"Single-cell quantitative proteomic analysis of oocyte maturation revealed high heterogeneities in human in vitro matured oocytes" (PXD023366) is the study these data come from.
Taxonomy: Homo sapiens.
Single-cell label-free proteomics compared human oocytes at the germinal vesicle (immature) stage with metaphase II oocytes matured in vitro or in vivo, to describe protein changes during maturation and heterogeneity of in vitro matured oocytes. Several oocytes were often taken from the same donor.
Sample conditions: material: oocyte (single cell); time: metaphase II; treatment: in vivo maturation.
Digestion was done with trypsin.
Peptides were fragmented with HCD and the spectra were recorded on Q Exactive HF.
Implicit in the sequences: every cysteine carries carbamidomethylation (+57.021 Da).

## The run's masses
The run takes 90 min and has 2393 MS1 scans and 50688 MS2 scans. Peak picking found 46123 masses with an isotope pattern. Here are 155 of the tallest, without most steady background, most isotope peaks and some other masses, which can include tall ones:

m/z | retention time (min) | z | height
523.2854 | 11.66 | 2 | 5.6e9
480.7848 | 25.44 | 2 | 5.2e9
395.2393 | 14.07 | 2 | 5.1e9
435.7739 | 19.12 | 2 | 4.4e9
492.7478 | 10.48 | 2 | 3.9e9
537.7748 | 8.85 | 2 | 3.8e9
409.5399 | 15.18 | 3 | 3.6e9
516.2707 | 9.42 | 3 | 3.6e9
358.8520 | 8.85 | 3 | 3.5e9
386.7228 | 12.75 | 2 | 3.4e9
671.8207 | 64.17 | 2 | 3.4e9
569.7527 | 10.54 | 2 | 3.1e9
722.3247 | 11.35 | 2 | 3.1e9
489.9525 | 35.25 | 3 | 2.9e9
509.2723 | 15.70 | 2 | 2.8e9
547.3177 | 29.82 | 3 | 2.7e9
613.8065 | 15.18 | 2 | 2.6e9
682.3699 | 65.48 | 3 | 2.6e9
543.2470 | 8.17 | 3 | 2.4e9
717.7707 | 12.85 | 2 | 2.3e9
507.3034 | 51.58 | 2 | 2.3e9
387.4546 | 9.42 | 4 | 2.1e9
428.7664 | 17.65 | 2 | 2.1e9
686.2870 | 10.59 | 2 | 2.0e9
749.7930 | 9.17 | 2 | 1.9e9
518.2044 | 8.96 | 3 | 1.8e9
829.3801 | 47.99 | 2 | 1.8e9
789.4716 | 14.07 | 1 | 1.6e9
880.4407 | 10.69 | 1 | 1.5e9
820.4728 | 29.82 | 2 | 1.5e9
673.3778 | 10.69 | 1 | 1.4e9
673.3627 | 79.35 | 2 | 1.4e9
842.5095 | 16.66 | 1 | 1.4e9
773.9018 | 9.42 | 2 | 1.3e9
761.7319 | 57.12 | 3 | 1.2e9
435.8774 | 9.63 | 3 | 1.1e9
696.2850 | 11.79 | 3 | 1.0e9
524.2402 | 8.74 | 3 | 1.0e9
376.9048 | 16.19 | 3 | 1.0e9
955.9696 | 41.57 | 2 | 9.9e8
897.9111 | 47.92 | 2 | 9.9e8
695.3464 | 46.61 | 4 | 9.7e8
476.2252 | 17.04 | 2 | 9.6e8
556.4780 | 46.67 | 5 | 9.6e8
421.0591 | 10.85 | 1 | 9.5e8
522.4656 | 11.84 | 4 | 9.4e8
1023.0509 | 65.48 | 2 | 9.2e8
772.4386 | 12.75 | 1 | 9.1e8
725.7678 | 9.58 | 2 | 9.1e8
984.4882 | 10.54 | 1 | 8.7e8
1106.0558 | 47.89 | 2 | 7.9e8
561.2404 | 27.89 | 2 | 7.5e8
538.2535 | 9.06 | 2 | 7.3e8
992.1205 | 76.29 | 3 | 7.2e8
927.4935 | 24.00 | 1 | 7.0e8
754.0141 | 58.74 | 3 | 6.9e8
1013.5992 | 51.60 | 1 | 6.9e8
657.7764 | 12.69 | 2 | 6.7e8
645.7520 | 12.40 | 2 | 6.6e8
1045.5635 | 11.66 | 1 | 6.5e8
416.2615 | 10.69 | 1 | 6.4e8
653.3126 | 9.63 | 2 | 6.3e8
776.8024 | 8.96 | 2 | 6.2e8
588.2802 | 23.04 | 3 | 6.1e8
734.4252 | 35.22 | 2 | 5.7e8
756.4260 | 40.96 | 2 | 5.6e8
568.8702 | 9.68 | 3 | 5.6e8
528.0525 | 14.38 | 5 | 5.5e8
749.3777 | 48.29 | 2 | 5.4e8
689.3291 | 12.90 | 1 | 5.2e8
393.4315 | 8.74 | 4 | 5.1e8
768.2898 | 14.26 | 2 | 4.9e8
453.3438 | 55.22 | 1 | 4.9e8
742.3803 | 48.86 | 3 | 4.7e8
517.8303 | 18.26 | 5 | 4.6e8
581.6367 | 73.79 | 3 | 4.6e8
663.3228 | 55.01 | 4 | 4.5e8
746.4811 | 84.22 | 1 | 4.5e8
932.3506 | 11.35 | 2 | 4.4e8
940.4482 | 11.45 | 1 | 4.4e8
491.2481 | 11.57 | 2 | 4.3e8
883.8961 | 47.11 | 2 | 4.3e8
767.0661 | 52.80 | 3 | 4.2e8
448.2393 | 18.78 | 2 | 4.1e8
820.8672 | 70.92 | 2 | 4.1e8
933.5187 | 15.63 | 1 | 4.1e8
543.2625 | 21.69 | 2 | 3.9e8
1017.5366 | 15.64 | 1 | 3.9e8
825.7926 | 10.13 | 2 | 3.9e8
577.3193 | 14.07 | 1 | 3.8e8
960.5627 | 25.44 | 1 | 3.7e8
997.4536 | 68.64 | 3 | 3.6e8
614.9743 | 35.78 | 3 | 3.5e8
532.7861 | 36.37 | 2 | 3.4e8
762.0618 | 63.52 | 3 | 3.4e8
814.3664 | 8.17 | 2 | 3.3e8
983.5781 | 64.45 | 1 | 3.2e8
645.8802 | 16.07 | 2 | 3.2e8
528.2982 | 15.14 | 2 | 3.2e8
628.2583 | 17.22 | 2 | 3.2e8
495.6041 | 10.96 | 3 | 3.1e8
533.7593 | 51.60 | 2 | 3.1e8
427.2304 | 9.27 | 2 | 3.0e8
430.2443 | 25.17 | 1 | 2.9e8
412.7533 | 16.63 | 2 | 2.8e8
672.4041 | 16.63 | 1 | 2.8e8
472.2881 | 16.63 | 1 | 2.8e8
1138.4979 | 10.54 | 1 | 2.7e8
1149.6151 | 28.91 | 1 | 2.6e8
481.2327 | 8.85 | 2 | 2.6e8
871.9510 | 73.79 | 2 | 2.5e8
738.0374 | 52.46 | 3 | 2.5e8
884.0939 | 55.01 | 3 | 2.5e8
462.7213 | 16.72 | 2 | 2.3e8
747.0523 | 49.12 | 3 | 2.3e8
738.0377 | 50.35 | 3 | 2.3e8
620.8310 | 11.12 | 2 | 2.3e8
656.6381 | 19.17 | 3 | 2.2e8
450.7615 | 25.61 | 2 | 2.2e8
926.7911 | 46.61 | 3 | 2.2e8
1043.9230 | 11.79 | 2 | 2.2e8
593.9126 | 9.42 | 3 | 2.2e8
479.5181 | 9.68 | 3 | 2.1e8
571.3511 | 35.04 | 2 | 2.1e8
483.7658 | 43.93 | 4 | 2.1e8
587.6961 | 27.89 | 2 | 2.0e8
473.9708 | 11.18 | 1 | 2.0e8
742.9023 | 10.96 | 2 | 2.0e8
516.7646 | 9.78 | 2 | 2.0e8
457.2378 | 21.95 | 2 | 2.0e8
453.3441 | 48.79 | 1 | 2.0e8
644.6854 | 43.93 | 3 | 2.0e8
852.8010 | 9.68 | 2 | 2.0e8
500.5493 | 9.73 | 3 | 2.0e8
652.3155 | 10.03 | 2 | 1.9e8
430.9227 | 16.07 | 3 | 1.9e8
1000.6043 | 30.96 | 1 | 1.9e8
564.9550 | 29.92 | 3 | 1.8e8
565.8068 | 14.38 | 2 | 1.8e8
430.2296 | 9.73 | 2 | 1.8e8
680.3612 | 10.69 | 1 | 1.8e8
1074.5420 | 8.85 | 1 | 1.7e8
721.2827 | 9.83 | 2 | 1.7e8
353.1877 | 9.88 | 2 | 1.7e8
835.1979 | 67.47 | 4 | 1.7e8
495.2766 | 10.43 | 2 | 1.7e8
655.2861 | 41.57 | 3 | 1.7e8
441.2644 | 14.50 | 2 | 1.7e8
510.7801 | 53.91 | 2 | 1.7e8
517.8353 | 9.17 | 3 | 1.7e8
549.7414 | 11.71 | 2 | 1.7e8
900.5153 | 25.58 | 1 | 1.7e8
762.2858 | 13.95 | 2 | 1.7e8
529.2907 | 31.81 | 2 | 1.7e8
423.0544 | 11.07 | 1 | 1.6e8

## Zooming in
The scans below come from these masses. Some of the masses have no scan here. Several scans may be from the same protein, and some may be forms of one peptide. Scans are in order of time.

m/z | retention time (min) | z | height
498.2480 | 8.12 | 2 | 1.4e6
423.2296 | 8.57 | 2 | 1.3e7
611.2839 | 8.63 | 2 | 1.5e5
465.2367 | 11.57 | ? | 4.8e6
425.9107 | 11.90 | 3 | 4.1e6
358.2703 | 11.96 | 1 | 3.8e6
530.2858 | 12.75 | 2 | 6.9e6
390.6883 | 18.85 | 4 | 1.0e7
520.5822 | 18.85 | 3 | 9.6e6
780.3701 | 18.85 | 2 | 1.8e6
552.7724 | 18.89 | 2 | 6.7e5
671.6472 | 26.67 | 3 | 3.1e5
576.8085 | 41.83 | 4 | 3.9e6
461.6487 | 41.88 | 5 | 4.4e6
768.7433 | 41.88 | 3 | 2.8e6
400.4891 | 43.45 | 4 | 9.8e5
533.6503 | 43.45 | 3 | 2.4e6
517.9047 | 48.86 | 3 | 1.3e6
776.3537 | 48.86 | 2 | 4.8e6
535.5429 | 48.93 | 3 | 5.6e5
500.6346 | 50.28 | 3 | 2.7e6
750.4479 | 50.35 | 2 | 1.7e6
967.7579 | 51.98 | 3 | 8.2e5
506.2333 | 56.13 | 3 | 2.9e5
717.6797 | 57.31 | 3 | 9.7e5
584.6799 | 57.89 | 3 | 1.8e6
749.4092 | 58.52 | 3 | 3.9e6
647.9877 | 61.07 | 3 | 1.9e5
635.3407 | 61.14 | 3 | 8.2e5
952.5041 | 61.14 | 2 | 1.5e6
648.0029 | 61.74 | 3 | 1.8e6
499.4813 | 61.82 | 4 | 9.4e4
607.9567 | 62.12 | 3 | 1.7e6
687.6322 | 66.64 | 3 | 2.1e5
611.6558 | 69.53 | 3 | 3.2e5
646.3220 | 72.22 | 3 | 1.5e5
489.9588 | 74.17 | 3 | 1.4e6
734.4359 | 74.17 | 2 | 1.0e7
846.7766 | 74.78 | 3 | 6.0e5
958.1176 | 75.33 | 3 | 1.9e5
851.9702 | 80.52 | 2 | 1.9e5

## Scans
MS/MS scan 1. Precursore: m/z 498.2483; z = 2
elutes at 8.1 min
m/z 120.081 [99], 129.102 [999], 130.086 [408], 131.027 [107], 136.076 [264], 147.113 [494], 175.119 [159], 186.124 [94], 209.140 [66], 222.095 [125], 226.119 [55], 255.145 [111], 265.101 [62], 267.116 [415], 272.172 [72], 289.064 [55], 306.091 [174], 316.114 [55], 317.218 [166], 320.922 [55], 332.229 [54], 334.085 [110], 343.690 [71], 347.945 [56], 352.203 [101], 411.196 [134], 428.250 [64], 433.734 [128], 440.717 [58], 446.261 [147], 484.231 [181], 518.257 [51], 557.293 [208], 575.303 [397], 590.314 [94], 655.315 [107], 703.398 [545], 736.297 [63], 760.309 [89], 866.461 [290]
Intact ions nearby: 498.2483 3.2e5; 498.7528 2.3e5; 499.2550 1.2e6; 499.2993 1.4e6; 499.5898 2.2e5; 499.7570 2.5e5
Best candidate: WSFEELGK
P(correct): 98%
Source protein: Acyl-coenzyme A synthetase ACSM5, mitochondrial (ACSM5, Q6NUN0)
Assignments:
mz,ion
129.102,y1-H2O
147.113,y1
130.086,y1-NH3
575.303,y5
557.293,y5-H2O
317.218,y3
446.261,y4
120.081,imm F
186.124,y2-H2O
428.250,y4-H2O

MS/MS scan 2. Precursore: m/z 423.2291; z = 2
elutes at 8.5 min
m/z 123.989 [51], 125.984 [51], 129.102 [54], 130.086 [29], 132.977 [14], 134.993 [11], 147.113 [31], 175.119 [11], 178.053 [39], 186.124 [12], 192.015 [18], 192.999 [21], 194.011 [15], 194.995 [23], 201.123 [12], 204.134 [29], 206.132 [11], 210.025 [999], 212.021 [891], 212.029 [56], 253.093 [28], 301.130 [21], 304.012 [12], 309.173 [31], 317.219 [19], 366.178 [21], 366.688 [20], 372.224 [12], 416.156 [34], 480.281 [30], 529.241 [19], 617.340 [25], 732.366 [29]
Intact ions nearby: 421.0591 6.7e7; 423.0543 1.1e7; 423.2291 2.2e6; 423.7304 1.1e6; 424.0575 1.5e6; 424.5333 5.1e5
Best candidate: IDHYLGK
P(correct): 90%
Source protein: Glucose-6-phosphate 1-dehydrogenase (G6PD, P11413)
Assignments:
mz,ion
129.102,y1-H2O
147.113,y1
309.173,y5++
480.281,y4
732.366,y6
130.086,y1-NH3
204.134,y2
617.340,y5
366.178,b3
366.688,y6++
529.241,b4
317.219,y3
201.123,a2
186.124,y2-H2O

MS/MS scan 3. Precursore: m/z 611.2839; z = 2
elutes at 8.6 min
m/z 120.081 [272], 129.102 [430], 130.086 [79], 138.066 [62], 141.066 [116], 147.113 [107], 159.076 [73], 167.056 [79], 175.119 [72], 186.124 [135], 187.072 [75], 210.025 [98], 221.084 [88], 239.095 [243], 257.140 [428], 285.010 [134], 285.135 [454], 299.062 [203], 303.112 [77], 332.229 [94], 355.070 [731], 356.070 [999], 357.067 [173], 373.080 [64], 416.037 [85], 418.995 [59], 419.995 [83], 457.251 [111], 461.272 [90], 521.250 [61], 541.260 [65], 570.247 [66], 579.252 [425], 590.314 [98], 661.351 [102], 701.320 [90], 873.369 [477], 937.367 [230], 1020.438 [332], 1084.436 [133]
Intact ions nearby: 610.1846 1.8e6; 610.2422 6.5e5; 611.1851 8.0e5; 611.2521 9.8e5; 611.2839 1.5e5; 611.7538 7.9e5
Best candidate: CAALQHPHCK
P(correct): 40%
Source protein: NACHT, LRR and PYD domains-containing protein 9 (NLRP9, Q7RTR0), if the peptide is right
Assignments:
mz,ion
129.102,y1-H2O
147.113,y1
130.086,y1-NH3
303.112,b3
541.260,y4

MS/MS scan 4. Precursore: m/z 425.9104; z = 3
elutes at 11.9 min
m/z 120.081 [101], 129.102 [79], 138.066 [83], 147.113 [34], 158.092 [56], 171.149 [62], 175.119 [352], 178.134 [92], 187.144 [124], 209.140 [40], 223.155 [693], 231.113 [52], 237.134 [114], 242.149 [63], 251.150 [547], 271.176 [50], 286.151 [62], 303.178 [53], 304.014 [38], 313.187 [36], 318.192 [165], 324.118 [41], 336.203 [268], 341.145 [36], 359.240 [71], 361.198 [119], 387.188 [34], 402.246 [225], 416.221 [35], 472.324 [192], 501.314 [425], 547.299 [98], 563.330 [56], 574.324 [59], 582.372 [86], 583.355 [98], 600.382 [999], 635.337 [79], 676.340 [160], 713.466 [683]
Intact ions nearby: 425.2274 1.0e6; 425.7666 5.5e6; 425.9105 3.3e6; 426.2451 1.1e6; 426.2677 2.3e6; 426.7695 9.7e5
Best candidate: HVVPNEVVVQR
P(correct): 99%
Source protein: Gelsolin (GSN, P06396)
Assignments:
mz,ion
600.382,y5
501.314,y4
175.119,y1
336.203,b3
402.246,y3
318.192,b3-H2O
676.340,b6
237.134,b2
583.355,y5-NH3
547.299,b5
286.151,y2-NH3
158.092,y1-NH3
303.178,y2
209.140,a2
341.145,int. PNE

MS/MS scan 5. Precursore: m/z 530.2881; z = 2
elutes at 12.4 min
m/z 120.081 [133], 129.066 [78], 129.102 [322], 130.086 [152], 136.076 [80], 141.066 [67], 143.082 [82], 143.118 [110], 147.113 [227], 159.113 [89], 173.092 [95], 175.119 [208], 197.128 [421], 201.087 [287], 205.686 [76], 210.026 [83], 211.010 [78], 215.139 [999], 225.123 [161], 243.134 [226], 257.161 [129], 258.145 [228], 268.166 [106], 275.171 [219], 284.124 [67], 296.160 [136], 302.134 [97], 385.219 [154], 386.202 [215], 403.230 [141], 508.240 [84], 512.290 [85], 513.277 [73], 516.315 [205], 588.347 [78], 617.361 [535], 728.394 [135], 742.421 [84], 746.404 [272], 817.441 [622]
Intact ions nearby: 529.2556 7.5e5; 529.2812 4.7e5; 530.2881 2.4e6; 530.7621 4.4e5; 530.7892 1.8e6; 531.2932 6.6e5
Best candidate: ELAETLQQK
P(correct): 99%
Source protein: Putative peptidyl-tRNA hydrolase PTRHD1 (PTRHD1, Q6GMV3)
Assignments:
mz,ion
215.139,a2
817.441,y7
617.361,y5
129.102,y1-H2O
201.087,int. AE
746.404,y6
258.145,y2-NH3
147.113,y1
243.134,b2
275.171,y2
386.202,y3-NH3
516.315,y4
225.123,b2-H2O
385.219,y3-H2O
130.086,y1-NH3
403.230,y3
296.160,b3-H2O
728.394,y6-H2O
257.161,y2-H2O
302.134,int. AET
173.092,int. AE-CO
284.124,int. AET-H2O

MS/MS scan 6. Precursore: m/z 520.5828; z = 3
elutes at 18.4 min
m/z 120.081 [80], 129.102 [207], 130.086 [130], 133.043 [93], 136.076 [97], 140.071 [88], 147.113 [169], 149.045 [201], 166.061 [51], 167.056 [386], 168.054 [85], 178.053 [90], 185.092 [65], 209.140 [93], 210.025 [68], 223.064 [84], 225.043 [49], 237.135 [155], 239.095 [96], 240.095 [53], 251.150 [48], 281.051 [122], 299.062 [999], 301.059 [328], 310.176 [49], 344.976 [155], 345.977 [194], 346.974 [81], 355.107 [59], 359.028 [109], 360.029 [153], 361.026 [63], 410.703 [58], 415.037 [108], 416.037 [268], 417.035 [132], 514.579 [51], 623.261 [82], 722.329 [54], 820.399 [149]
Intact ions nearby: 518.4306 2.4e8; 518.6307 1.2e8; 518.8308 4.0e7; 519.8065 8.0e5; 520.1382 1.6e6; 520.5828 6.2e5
Best candidate: ETCLHVPEHFYK
P(correct): 90%
Source protein: NACHT, LRR and PYD domains-containing protein 9 (NLRP9, Q7RTR0)
Assignments:
mz,ion
129.102,y1-H2O
147.113,y1
820.399,y6
130.086,y1-NH3
136.076,imm Y
133.043,imm C(cam)
623.261,b5-H2O
120.081,imm F
410.703,y6++
722.329,b6-H2O
514.579,precursor-H2O+++
310.176,y2

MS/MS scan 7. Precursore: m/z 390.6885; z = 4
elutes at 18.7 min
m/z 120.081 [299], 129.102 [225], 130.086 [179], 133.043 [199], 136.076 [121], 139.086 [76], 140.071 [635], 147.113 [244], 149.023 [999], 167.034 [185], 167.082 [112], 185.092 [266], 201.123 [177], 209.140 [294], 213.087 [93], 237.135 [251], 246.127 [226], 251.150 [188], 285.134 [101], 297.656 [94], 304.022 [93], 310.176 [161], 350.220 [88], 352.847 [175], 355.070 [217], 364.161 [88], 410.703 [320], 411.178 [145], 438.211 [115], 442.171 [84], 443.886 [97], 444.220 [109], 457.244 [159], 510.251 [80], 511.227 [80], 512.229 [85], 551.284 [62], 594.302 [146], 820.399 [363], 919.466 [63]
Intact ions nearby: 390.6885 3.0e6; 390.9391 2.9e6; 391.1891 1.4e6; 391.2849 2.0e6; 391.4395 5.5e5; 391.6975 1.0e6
The same neutral mass as scan 6, in a different charge state and at about the same time. The peaks in common include scan 6's y1, y2, y6 and y6++.
Best candidate: ETCLHVPEHFYK
P(correct): 99%
Source protein: NACHT, LRR and PYD domains-containing protein 9 (NLRP9, Q7RTR0)
Assignments:
mz,ion
820.399,y6
410.703,y6++
120.081,imm F
147.113,y1
129.102,y1-H2O
133.043,imm C(cam)
130.086,y1-NH3
352.847,y8+++
310.176,y2
457.244,y3
594.302,y4
411.178,int. CLH
136.076,imm Y
444.220,y10+++ M+1
443.886,y10+++
297.656,y4++
213.087,b2-H2O
350.220,int. LHV
364.161,int. PEH
512.229,int. TCLH
511.227,int. PEHF
510.251,int. CLHV
919.466,y7

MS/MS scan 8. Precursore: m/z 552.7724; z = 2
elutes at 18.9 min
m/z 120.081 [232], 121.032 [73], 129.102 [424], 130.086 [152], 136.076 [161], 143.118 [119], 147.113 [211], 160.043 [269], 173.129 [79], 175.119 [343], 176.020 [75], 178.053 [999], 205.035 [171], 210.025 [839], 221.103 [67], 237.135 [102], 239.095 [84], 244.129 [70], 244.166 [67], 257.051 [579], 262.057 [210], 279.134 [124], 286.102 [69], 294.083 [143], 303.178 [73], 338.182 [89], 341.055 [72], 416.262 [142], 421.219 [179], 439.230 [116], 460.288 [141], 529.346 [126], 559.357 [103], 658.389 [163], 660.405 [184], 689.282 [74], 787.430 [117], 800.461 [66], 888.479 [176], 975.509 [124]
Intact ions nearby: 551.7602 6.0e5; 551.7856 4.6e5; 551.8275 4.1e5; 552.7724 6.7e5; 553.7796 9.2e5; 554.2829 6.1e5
Best candidate: M[Oxidation]S[Dehydrated]TEEIIQR
P(correct): 90%
Source protein: 26S proteasome regulatory subunit 6A (PSMC3, P17980)
Assignments:
mz,ion
175.119,y1
888.479,y7
658.389,y5
416.262,y3
529.346,y4
787.430,y6
689.282,b6
303.178,y2

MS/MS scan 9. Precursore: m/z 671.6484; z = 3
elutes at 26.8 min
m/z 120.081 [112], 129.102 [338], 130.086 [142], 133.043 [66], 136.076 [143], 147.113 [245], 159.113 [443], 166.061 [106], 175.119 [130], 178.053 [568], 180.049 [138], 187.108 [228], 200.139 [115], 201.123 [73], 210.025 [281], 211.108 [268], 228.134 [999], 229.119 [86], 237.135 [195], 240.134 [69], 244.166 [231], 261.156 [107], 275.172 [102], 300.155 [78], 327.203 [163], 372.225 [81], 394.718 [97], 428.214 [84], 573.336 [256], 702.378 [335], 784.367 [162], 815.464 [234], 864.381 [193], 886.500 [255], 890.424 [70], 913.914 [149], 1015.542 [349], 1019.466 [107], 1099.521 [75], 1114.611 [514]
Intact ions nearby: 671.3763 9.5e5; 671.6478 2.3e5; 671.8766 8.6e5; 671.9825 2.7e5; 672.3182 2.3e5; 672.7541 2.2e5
Best candidate: SVVCSGFEKEEEENLTR
P(correct): 90%
Source protein: Cx9C motif-containing protein 4 (CMC4, P56277)
Assignments:
mz,ion
159.113,a2
187.108,b2
864.381,y14++
784.367,y13++
913.914,y15++
175.119,y1
120.081,imm F
1019.466,y8
372.225,y3-NH3
890.424,y7
133.043,imm C(cam)
Probable co-eluting peptide: VQVEAIEGGALQK, charge 2, m/z 671.38; its peaks: y1 147.113, b2 228.134, y2 275.172, b3 327.203, y6 573.336, y7 702.378, y8 815.464, y9 886.500, y10 1015.542, y11 1114.611

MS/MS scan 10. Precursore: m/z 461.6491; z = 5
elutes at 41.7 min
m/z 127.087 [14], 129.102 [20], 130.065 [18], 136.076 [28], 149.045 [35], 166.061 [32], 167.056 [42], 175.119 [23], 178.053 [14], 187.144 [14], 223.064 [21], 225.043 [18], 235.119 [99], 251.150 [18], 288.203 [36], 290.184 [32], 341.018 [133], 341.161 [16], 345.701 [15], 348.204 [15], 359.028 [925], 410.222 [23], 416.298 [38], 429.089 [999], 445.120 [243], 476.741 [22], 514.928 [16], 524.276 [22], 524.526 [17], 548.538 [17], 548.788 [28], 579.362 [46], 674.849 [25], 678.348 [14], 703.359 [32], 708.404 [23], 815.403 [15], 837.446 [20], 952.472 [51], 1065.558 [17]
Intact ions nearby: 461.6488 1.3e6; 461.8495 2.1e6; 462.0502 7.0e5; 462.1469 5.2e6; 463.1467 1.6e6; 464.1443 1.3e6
Best candidate: IPHLTISHGPWIDEEYKIR
P(correct): 99%
Source protein: NACHT, LRR and PYD domains-containing protein 9 (NLRP9, Q7RTR0)
Assignments:
mz,ion
952.472,y7
579.362,y4
416.298,y3
288.203,y2
290.184,y4++
703.359,y11++
136.076,imm Y
674.849,y10++
175.119,y1
708.404,y5
410.222,y6-H2O++
476.741,y7++
524.276,y8-H2O++
837.446,y6
1065.558,y8
514.928,y12+++
815.403,y13++
348.204,b3
345.701,y5-H2O++

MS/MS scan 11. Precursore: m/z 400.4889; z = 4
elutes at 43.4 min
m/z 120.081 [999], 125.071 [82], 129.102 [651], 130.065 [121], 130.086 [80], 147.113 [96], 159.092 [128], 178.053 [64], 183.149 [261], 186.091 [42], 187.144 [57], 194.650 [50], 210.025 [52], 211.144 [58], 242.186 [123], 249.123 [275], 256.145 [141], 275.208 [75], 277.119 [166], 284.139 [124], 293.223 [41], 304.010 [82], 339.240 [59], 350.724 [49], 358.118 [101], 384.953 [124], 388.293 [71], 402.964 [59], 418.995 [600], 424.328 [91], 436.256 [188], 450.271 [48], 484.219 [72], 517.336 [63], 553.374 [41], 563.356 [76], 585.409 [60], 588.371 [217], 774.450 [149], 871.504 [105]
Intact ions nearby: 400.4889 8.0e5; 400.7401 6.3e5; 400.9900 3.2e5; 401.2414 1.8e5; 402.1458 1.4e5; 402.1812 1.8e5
Best candidate: FELKPIPWAELKK
P(correct): 99%
Source protein: NACHT, LRR and PYD domains-containing protein 9 (NLRP9, Q7RTR0)
Assignments:
mz,ion
120.081,imm F
129.102,y1-H2O
249.123,a2
183.149,int. PI-CO
588.371,y5
436.256,y7++
277.119,b2
774.450,y6
256.145,int. PW-CO
159.092,imm W
284.139,int. PW
242.186,int. LK
871.504,y7
147.113,y1
130.086,y1-NH3
275.208,y2
484.219,int. PWAE
388.293,y3
517.336,y4
339.240,int. LKP
211.144,int. PI
194.650,y3++

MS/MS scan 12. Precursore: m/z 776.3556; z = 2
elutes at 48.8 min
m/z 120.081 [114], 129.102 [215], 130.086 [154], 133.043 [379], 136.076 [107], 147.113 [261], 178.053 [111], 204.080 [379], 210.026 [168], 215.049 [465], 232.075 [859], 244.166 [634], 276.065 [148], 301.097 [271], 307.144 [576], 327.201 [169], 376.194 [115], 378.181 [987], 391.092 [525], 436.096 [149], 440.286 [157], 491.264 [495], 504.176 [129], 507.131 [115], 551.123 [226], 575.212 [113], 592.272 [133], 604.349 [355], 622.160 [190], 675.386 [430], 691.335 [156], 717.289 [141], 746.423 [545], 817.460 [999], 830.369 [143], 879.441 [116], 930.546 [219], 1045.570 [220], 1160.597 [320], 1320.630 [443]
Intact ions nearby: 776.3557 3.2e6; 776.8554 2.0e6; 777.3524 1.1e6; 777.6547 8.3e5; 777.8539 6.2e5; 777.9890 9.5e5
Best candidate: ACCDDIAAALIACK
P(correct): 99%
Source protein: NACHT, LRR and PYD domains-containing protein 9 (NLRP9, Q7RTR0)
Assignments:
mz,ion
817.460,y8
378.181,y3
232.075,b2
307.144,y2
746.423,y7
391.092,int. CDD
491.264,y4
1320.630,y12
675.386,y6
204.080,a2
133.043,imm C(cam)
604.349,y5
1160.597,y11
147.113,y1
551.123,int. CCDD
1045.570,y10
930.546,y9
129.102,y1-H2O
622.160,b5
327.201,int. IAAA
130.086,y1-NH3
436.096,int. CCD
276.065,int. CD
504.176,int. CDDI
507.131,b4

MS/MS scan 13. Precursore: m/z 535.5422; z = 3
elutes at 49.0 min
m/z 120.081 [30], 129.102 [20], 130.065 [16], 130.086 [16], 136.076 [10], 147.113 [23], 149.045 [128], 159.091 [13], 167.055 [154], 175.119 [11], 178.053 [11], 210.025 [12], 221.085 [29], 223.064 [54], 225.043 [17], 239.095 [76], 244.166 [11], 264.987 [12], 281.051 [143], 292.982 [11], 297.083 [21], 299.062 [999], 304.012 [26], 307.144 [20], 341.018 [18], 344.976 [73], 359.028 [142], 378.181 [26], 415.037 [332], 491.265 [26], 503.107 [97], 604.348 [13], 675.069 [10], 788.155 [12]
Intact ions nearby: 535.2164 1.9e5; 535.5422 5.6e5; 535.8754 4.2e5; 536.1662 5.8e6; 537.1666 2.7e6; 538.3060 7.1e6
Best candidate: ACCDDIAAALIACK + an iron(III) ion in place of three protons (+52.911 Da) (site open)
P(correct): 40%
Source protein: NACHT, LRR and PYD domains-containing protein 9 (NLRP9, Q7RTR0), if the peptide is right
Assignments:
mz,ion
378.181,y3
491.265,y4
147.113,y1
129.102,y1-H2O
307.144,y2
130.086,y1-NH3
604.348,y5
788.155,b6
675.069,b5

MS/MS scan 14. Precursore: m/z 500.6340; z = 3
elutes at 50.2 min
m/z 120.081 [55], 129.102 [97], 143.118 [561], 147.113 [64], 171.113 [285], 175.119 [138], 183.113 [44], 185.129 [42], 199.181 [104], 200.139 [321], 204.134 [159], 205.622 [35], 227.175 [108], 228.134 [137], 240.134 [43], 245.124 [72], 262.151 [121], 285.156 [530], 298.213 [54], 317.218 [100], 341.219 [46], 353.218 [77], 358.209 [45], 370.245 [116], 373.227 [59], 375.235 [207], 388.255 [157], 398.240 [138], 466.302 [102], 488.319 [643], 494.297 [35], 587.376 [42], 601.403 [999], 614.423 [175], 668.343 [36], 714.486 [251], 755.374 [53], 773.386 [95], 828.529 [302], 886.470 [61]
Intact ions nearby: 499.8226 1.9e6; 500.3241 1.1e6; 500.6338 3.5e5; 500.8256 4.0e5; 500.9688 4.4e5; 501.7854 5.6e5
Best candidate: KMLPESSLLIALGK
P(correct): 90%
Source protein: NACHT, LRR and PYD domains-containing protein 9 (NLRP9, Q7RTR0)
Assignments:
mz,ion
614.423,y6
204.134,y2
388.255,y4
370.245,y4-H2O
317.218,y3
129.102,y1-H2O
773.386,b7
147.113,y1
886.470,b8
373.227,b3
755.374,b7-H2O
668.343,b6-H2O
Probable co-eluting peptide: GLNIILISR, charge 2, m/z 499.82; its peaks: b2 171.113, y1 175.119, y2 262.151, b3 285.156, y3 375.235, b4 398.240, y4 488.319, y5 601.403, y6 714.486, y7 828.529

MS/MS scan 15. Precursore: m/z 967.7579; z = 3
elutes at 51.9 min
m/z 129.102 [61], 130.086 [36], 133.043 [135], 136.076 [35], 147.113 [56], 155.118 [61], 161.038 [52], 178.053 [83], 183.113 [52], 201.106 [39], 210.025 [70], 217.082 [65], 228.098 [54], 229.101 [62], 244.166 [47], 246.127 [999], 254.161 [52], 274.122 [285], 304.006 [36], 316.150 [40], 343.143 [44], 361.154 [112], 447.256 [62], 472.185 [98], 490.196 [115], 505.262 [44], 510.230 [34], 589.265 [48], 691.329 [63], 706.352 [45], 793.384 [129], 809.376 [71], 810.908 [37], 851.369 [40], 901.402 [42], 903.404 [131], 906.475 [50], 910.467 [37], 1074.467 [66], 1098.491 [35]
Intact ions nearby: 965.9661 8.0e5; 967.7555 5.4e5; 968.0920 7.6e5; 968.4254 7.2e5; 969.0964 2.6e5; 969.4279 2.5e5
Best candidate: not identified

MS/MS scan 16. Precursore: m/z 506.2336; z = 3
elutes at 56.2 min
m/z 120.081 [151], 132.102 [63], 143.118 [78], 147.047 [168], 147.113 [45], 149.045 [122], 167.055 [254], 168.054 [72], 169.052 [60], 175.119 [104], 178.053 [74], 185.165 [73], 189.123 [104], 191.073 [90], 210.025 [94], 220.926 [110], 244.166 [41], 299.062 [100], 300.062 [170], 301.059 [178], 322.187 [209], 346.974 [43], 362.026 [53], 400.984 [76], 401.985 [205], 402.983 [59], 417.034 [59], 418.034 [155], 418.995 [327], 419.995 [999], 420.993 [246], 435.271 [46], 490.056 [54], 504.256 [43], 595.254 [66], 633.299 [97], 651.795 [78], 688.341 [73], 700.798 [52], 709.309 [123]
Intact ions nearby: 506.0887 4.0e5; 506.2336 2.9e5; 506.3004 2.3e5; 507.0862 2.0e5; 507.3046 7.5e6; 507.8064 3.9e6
Best candidate: VDIIENQVMDFR with a potassium ion in place of a proton (+37.956 Da) (unlocalised)
P(correct): 40%
Source protein: Glutathione S-transferase Mu 3 (GSTM3, P21266), if the peptide is right
Assignments:
mz,ion
322.187,y2
120.081,imm F
709.309,y11++
175.119,y1
651.795,y10++
595.254,y9++
700.798,y11-NH3++

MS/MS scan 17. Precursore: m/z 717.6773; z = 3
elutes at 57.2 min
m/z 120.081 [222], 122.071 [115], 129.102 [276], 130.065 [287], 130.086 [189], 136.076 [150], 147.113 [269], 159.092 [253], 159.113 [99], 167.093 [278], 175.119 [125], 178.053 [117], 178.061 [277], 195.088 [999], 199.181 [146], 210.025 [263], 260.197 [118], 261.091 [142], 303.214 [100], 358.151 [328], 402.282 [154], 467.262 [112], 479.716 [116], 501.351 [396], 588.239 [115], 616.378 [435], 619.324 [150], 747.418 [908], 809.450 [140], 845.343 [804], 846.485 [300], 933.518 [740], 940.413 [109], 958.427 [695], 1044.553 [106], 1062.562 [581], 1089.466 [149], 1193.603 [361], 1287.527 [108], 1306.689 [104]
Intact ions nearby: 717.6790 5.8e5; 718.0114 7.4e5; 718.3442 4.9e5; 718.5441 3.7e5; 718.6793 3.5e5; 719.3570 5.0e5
Best candidate: GHYTEGAELMESVMDVVRK
P(correct): 99%
Source protein: Tubulin beta-8 chain (TUBB8, Q3ZCM7)
Assignments:
mz,ion
195.088,b2
747.418,y6
845.343,b8
933.518,y8
958.427,b9
1062.562,y9
616.378,y5
501.351,y4
1193.603,y10
358.151,b3
846.485,y7
167.093,a2
129.102,y1-H2O
147.113,y1
130.086,y1-NH3
402.282,y3
136.076,imm Y
1089.466,b10
261.091,int. ME
479.716,b9++
588.239,b5
467.262,y8++
940.413,b9-H2O
1287.527,b12-H2O
1044.553,y9-H2O
1306.689,y11
303.214,y2

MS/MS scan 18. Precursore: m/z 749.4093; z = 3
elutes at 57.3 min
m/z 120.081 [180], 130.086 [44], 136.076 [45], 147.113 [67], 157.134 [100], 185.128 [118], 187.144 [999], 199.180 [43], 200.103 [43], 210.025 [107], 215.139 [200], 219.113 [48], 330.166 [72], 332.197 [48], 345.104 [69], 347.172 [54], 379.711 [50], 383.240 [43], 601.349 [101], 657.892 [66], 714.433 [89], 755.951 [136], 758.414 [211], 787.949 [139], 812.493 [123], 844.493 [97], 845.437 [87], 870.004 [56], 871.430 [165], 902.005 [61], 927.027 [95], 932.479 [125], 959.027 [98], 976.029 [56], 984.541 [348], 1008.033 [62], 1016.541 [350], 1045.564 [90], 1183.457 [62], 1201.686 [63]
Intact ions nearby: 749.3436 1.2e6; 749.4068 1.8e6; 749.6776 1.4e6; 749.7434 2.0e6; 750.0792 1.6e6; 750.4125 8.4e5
Best candidate: unidentified

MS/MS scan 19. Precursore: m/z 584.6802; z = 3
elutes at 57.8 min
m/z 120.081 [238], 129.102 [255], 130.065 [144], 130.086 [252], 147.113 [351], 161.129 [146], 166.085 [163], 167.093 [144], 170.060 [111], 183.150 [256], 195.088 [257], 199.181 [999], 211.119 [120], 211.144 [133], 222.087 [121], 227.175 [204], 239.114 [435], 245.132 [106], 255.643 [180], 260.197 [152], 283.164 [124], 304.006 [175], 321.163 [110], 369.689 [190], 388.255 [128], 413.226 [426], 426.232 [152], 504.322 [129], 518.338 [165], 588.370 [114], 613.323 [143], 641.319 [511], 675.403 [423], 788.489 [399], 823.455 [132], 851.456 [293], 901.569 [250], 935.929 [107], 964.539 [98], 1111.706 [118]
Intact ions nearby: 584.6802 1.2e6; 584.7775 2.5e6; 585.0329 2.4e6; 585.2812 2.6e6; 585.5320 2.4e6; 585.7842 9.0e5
Best candidate: QRQPMPIILSSLLQK
P(correct): 98%
Source protein: NACHT, LRR and PYD domains-containing protein 9 (NLRP9, Q7RTR0)
Assignments:
mz,ion
199.181,int. II-CO
641.319,b5
413.226,b3
675.403,y6
788.489,y7
147.113,y1
851.456,b7
183.150,int. PI-CO
129.102,y1-H2O
130.086,y1-NH3
901.569,y8
227.175,int. II
369.689,b6++
255.643,b4++
426.232,b7++
613.323,a5
211.144,int. PI
388.255,y3
1111.706,y10
588.370,y5
321.163,b5++
964.539,b8

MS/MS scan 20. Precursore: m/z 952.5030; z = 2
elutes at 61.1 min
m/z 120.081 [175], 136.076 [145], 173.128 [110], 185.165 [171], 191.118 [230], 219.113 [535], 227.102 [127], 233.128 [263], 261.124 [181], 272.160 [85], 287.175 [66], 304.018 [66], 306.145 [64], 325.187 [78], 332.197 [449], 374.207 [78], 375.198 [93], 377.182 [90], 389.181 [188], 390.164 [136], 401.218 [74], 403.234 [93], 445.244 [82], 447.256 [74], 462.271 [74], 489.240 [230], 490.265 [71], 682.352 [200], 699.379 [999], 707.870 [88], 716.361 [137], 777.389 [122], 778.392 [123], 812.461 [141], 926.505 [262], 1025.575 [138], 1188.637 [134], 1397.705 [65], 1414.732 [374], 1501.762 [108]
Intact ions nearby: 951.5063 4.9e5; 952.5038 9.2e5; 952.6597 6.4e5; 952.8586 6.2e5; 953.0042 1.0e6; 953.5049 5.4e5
Best candidate: AFLASPEYVNLPINGNGK
P(correct): 99%
Source protein: Glutathione S-transferase P (GSTP1, P09211)
Assignments:
mz,ion
699.379,y7
219.113,b2
332.197,b3
1414.732,y13
926.505,y9
489.240,y5
191.118,a2
682.352,y7-NH3
120.081,imm F
136.076,imm Y
812.461,y8
1025.575,y10
716.361,b7
390.164,int. PEY
1188.637,y11
227.102,int. PE
778.392,y15-NH3++
1501.762,y14
403.234,b4
375.198,y4
377.182,int. YVN
707.870,y13++
272.160,int. LAS
325.187,int. NLP
462.271,a5
490.265,b5
1397.705,y13-NH3

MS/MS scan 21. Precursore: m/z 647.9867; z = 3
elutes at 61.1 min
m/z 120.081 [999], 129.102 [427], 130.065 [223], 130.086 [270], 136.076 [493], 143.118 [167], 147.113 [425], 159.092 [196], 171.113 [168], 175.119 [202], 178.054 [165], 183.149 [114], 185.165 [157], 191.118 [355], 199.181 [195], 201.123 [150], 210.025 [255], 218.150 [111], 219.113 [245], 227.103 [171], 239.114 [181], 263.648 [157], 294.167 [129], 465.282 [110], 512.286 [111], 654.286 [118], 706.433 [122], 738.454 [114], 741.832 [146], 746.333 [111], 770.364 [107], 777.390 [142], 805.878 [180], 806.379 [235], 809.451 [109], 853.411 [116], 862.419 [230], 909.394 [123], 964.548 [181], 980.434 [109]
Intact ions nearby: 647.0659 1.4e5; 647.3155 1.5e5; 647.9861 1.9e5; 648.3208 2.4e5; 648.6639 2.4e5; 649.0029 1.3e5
Best candidate: AFLASPEYVNLPINGNGK with a calcium ion in place of two protons (+37.947 Da) (unlocalised)
P(correct): 25%
Source protein: Glutathione S-transferase P (GSTP1, P09211), if the peptide is right
Assignments:
mz,ion
120.081,imm F
136.076,imm Y
129.102,y1-H2O
147.113,y1
191.118,a2
130.086,y1-NH3
219.113,b2
806.379,y15++ M+1
862.419,y16++
805.878,y15++
853.411,y16-H2O++
770.364,y14++

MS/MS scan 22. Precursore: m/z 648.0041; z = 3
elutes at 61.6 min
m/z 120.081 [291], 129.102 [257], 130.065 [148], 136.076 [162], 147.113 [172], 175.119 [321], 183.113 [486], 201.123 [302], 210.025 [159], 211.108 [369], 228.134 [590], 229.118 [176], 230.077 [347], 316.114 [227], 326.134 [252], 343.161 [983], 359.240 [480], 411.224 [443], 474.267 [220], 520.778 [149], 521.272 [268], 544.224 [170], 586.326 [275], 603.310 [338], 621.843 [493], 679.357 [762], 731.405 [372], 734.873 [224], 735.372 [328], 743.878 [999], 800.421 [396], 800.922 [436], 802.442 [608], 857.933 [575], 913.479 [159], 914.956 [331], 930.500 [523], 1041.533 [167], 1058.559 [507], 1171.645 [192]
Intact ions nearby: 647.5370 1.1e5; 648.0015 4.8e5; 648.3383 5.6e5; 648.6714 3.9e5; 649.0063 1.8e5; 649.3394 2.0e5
Best candidate: LNDLEDALQQAKEDLAR
P(correct): 99%
Source protein: Keratin, type II cytoskeletal 1 (KRT1, P04264) (or a close relative), a common contaminant
Assignments:
mz,ion
743.878,y13++
343.161,b3
679.357,y12++
802.442,y7
228.134,b2
857.933,y15++
930.500,y8
1058.559,y9
621.843,y11++
359.240,y3
800.922,y14++ M+1
800.421,y14++
731.405,y6
211.108,b2-NH3
230.077,int. ND
603.310,y5
914.956,y16++
735.372,y13-NH3++
175.119,y1
201.123,int. DL-CO
586.326,y10++
521.272,y9-NH3++
326.134,b3-NH3
316.114,int. EDA
734.873,b13++
474.267,y4
1171.645,y10
229.118,int. DL
1041.533,y9-NH3
913.479,y8-NH3
520.778,y9-H2O++

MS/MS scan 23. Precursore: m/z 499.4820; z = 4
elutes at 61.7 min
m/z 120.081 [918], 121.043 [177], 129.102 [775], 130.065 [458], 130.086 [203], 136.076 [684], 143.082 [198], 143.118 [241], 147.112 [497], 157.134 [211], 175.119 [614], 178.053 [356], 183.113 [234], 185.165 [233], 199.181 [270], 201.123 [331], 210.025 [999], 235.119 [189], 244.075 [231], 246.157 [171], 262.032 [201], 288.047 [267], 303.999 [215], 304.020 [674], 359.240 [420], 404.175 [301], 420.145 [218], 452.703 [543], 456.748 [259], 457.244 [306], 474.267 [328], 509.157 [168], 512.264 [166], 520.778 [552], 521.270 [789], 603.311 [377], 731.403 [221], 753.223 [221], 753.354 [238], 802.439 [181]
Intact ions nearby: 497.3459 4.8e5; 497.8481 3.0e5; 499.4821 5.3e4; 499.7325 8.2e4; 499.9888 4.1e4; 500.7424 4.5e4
Against scan 22, the neutral mass is about 52.91 Da heavier. Shared peaks include scan 22's y1, y3, y4, y5, y6 and y7.
Best candidate: LNDLEDALQQAKEDLAR + an iron(III) ion in place of three protons (+52.911 Da) (site open)
P(correct): 90%
Source protein: Keratin, type II cytoskeletal 1 (KRT1, P04264) (or a close relative), a common contaminant
Assignments:
mz,ion
521.270,y9-NH3++
175.119,y1
520.778,y9-H2O++
359.240,y3
603.311,y5
474.267,y4
457.244,y4-NH3
456.748,y8-H2O++
731.403,y6
753.223,b6
802.439,y7
246.157,y2
509.157,b4

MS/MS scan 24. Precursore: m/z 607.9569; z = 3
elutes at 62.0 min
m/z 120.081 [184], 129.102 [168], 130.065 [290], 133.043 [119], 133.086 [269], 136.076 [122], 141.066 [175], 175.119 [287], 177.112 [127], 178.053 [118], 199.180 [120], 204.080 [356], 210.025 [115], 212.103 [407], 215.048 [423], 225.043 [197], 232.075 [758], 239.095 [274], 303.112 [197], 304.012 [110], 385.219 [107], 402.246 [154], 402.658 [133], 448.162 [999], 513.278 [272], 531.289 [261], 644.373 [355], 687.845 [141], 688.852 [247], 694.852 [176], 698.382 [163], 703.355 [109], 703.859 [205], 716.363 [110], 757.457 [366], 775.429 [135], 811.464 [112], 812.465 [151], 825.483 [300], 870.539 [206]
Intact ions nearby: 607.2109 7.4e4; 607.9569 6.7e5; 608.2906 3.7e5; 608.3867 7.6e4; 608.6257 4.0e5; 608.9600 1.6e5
Best candidate: unknown

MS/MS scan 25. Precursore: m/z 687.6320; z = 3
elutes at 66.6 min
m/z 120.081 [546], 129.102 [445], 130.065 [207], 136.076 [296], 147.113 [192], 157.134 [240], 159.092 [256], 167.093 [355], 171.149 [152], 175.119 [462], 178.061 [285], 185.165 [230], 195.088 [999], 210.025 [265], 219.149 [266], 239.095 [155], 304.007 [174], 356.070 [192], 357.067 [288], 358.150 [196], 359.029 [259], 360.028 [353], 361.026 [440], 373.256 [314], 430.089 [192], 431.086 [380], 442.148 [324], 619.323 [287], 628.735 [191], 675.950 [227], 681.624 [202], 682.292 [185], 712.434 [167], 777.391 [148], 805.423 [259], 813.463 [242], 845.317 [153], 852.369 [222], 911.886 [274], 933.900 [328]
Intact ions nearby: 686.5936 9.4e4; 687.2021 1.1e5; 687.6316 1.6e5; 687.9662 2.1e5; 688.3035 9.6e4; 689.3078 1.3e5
Best candidate: GHYTEGAELMESVMDVVR, carrying a calcium ion in place of two protons (+37.947 Da) at an undetermined site
P(correct): 40%
Source protein: Tubulin beta-8 chain (TUBB8, Q3ZCM7), if the peptide is right
Assignments:
mz,ion
195.088,b2
175.119,y1
167.093,a2
933.900,y16++
442.148,b8++
373.256,y3
136.076,imm Y
619.323,y5
805.423,y7
852.369,y15++
681.624,precursor-H2O+++
358.150,b3
628.735,b11++

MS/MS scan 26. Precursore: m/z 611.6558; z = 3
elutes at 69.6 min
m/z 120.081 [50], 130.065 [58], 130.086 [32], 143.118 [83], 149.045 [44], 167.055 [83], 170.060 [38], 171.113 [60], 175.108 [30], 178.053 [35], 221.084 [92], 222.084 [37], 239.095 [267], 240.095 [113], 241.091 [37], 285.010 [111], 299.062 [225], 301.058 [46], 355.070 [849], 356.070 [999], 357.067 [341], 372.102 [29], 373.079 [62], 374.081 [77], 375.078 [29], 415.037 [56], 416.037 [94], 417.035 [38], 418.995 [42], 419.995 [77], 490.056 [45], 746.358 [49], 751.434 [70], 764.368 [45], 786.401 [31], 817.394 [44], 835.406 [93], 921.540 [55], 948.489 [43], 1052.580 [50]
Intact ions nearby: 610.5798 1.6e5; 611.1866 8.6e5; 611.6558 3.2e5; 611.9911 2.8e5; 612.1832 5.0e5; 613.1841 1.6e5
Best candidate: TTANLAVDVIASSFGQT[Dehydrated]R
P(correct): 15%
Also possible: TTANLAVDVIASS[Dehydrated]FGQTR, 10%; TTANLAVDVIAS[Dehydrated]SFGQTR, 10%
Source protein: Arginase-2, mitochondrial (ARG2, P78540), if the peptide is right
Assignments (best match):
mz,ion
835.406,y8
1052.580,b11-NH3
120.081,imm F
746.358,y7-H2O
764.368,y7
817.394,y8-H2O
948.489,y9
786.401,b8
175.108,a2

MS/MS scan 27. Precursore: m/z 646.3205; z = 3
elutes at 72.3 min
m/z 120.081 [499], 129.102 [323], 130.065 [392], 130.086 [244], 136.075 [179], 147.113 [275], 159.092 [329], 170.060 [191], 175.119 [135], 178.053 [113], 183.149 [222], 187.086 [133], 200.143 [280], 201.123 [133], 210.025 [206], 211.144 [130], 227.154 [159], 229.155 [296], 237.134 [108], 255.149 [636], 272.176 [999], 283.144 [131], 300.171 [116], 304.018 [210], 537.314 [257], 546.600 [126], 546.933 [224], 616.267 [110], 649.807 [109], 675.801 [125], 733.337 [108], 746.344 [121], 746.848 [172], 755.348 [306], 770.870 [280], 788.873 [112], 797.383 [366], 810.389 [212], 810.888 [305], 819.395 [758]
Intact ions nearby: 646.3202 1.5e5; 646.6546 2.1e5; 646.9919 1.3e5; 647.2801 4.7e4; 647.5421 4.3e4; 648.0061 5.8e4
Best candidate: WLPLEANPEVTNQFLK with a calcium ion in place of two protons (+37.947 Da); the site is not settled
P(correct): 40%
Source protein: Ubiquitin carboxyl-terminal hydrolase isozyme L3 (UCHL3, P15374), if the peptide is right
Assignments:
mz,ion
272.176,a2
819.395,y14++
120.081,imm F
159.092,imm W
129.102,y1-H2O
810.888,y14-NH3++
770.870,y13++
147.113,y1
130.086,y1-NH3
546.933,y14+++ M+1
183.149,int. LP-CO
810.389,y14-H2O++
201.123,int. VT
211.144,int. LP
546.600,y14+++
300.171,b2
649.807,y11++

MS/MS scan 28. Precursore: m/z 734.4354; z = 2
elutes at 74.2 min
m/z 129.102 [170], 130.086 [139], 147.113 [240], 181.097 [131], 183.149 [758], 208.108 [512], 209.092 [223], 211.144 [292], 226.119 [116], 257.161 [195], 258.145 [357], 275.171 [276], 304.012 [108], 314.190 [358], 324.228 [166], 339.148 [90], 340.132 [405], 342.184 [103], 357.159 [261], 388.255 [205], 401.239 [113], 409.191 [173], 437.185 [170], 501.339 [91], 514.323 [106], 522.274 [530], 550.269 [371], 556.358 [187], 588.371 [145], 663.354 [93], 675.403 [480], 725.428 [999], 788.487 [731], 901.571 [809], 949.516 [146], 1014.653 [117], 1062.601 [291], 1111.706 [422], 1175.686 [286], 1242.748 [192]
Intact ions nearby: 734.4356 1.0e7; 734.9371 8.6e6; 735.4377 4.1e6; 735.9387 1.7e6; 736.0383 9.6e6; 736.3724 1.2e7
Compared with scan 19, the neutral mass is about 284.16 Da lighter. Recurring here: that scan's y1, y3, y5, y6, y7, y8 and y10. Shifted by that mass: scan 19's b5 to 357.159 (b3 here).
Best candidate: QPMPIILSSLLQK
P(correct): 99%
Source protein: NACHT, LRR and PYD domains-containing protein 9 (NLRP9, Q7RTR0)
Assignments:
mz,ion
725.428,precursor-H2O++
901.571,y8
183.149,int. PI-CO
788.487,y7
208.108,b2-H2O
675.403,y6
1111.706,y10
340.132,b3-NH3
550.269,b5-NH3
258.145,y2-NH3
211.144,int. PI
1062.601,b10-H2O
1175.686,b11-H2O
275.171,y2
357.159,b3
147.113,y1
209.092,b2-NH3
388.255,y3
257.161,y2-H2O
1242.748,y11
556.358,y10++
129.102,y1-H2O
437.185,b4-NH3
324.228,int. PII
949.516,b9-H2O
588.371,y5
130.086,y1-NH3
1014.653,y9
226.119,b2
401.239,int. ILSS
342.184,int. MPI
663.354,b6-NH3
501.339,y4
339.148,b3-H2O

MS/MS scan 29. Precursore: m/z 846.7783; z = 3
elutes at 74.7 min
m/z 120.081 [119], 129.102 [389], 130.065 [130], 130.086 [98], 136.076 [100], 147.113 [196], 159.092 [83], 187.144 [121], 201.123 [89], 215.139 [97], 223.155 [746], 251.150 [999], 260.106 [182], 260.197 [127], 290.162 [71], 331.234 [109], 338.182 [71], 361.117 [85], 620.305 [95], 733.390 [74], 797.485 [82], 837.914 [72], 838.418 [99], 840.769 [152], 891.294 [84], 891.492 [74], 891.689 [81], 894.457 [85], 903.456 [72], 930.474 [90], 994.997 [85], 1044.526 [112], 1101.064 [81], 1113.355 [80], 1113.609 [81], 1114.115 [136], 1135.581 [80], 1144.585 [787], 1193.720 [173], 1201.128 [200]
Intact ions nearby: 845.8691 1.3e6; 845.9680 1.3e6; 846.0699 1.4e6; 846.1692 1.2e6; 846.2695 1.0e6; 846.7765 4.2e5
Best candidate: HLSLVENPLRDEGMTLLCEALK
P(correct): 99%
Source protein: NACHT, LRR and PYD domains-containing protein 9 (NLRP9, Q7RTR0)
Assignments:
mz,ion
251.150,b2
1144.585,y20++
223.155,a2
129.102,y1-H2O
1201.128,y21++
147.113,y1
840.769,precursor-H2O+++
260.197,y2
187.144,int. TL-CO
1044.526,y18++
331.234,y3
838.418,b15-H2O++ M+1
130.086,y1-NH3
215.139,int. TL
620.305,y5
930.474,y16++
201.123,int. LS
361.117,int. CEA
994.997,y17++
894.457,b16-H2O++
1101.064,y19++
1135.581,y10
733.390,y6
837.914,b15-H2O++
903.456,b16++
338.182,b3

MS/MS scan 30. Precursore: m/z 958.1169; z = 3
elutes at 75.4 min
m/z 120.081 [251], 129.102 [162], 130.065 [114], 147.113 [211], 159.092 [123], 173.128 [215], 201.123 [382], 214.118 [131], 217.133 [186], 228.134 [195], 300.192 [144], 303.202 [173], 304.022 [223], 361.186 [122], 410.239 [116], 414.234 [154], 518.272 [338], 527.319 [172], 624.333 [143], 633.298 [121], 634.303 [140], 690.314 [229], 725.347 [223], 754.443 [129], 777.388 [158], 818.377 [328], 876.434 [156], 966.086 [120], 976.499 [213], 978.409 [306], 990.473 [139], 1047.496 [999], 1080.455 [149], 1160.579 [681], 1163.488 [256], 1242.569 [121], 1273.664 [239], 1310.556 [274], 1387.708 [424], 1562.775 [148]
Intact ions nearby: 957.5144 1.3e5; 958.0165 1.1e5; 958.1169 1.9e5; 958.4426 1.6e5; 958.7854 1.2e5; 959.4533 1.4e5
Best candidate: SGPFGQVFRPDNFIFGQCGAGN[Deamidated]NWAK
P(correct): 85%
Source protein: Tubulin beta-8 chain (TUBB8, Q3ZCM7)
Assignments:
mz,ion
201.123,y2-NH3
518.272,y4
818.377,y8
978.409,y9
1310.556,y12
1163.488,y11
120.081,imm F
690.314,y6
725.347,b13++
976.499,b9
147.113,y1
228.134,int. QV
129.102,y1-H2O
1562.775,b14
214.118,a3
159.092,imm W
1242.569,y22++
633.298,y5

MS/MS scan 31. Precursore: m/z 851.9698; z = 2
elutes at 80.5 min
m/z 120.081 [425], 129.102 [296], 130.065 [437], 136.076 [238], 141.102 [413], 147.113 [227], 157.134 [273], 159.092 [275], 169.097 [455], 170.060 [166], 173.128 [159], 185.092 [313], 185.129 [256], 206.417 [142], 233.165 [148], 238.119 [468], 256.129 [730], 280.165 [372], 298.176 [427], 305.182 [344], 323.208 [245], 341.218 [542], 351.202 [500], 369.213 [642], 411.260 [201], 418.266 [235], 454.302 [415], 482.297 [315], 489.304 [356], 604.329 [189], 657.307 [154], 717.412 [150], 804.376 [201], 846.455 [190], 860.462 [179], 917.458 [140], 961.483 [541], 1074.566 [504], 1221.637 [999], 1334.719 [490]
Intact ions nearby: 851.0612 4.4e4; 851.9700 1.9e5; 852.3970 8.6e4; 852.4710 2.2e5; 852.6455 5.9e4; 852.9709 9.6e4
Best candidate: APSIIFIDELDAIGTK
P(correct): 99%
Source protein: 26S proteasome regulatory subunit 6A (PSMC3, P17980)
Assignments:
mz,ion
1221.637,y11
256.129,b3
369.213,b4
341.218,a4
961.483,y9
1074.566,y10
351.202,b4-H2O
1334.719,y12
238.119,b3-H2O
169.097,b2
298.176,int. PSI
120.081,imm F
454.302,a5
141.102,a2
280.165,int. PSI-H2O
489.304,y5
305.182,y3
482.297,b5
185.092,int. PS
129.102,y1-H2O
157.134,int. AI-CO
185.129,int. AI
418.266,y4
147.113,y1
411.260,int. PSII
846.455,y8
604.329,y6
717.412,y7

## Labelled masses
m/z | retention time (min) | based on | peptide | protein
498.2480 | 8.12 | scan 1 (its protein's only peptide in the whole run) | WSFEELGK | ACSM5 (rests on one peptide)
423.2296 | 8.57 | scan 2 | IDHYLGK | G6PD
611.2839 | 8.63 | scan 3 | CAALQHPHCK (only a guess) | NLRP9, if the peptide is right
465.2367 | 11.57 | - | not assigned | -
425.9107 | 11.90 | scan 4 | HVVPNEVVVQR | GSN
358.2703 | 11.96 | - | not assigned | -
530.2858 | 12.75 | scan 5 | ELAETLQQK | PTRHD1
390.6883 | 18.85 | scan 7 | ETCLHVPEHFYK | NLRP9
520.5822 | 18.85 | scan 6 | ETCLHVPEHFYK | NLRP9
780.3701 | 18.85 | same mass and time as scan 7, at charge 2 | ETCLHVPEHFYK | NLRP9
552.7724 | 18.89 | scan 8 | M[Oxidation]S[Dehydrated]TEEIIQR | PSMC3
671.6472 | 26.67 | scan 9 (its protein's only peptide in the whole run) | SVVCSGFEKEEEENLTR | CMC4 (rests on one peptide)
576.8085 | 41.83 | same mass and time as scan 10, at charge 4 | IPHLTISHGPWIDEEYKIR | NLRP9
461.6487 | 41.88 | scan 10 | IPHLTISHGPWIDEEYKIR | NLRP9
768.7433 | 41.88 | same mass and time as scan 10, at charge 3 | IPHLTISHGPWIDEEYKIR | NLRP9
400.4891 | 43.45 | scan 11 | FELKPIPWAELKK | NLRP9
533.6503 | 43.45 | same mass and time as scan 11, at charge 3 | FELKPIPWAELKK | NLRP9
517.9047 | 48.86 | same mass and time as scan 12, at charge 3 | ACCDDIAAALIACK | NLRP9
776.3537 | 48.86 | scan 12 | ACCDDIAAALIACK | NLRP9
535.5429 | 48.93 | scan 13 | ACCDDIAAALIACK with an iron(III) ion in place of three protons (+52.911 Da); the site is not settled (only a guess) | NLRP9, if the peptide is right
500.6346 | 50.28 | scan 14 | KMLPESSLLIALGK | NLRP9
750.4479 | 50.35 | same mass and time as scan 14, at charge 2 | KMLPESSLLIALGK | NLRP9
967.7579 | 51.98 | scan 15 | not assigned | -
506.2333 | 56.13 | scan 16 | VDIIENQVMDFR with a potassium ion in place of a proton (+37.956 Da) (unlocalised) (only a guess) | GSTM3, if the peptide is right
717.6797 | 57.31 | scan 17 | GHYTEGAELMESVMDVVRK | TUBB8
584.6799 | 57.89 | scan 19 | QRQPMPIILSSLLQK | NLRP9
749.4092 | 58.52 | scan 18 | not assigned | -
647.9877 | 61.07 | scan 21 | AFLASPEYVNLPINGNGK and a calcium ion in place of two protons (+37.947 Da), position not fixed by the fragments (only a guess) | GSTP1, if the peptide is right
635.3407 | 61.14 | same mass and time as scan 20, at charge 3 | AFLASPEYVNLPINGNGK | GSTP1
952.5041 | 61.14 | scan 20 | AFLASPEYVNLPINGNGK | GSTP1
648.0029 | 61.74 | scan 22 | LNDLEDALQQAKEDLAR | KRT1 (or a close relative), a contaminant
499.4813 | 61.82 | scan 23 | LNDLEDALQQAKEDLAR with an iron(III) ion in place of three protons (+52.911 Da) (unlocalised) | KRT1 (or a close relative), a contaminant
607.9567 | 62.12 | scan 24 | not assigned | -
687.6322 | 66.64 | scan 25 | GHYTEGAELMESVMDVVR, carrying a calcium ion in place of two protons (+37.947 Da) at an undetermined site (only a guess) | TUBB8, if the peptide is right
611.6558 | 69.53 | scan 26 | TTANLAVDVIASSFGQT[Dehydrated]R (only a guess) | ARG2, if the peptide is right
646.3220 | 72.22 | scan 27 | WLPLEANPEVTNQFLK with a calcium ion in place of two protons (+37.947 Da) (unlocalised) (only a guess) | UCHL3, if the peptide is right
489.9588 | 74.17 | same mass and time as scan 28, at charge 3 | QPMPIILSSLLQK | NLRP9
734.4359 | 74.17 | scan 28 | QPMPIILSSLLQK | NLRP9
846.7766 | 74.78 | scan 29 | HLSLVENPLRDEGMTLLCEALK | NLRP9
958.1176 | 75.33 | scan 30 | SGPFGQVFRPDNFIFGQCGAGN[Deamidated]NWAK | TUBB8
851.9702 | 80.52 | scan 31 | APSIIFIDELDAIGTK | PSMC3

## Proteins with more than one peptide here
- Scans 6, 7, 10, 11, 12, 14, 19, 28 and 29: 8 peptides of NACHT, LRR and PYD domains-containing protein 9 (NLRP9, Q7RTR0). These scans cover residues 37-49, 114-125, 249-277, 746-767, 900-913 and 969-987 of its 991 residues. Scans 3 and 13 may belong here too.
- Scans 8 and 31: 2 peptides of 26S proteasome regulatory subunit 6A (PSMC3, P17980). These scans cover residues 36-44 and 279-294 of its 439 residues.
- Scans 17 and 30: 2 peptides of Tubulin beta-8 chain (TUBB8, Q3ZCM7). These scans cover residues 78-122 of its 444 residues. Scan 25 may belong here too.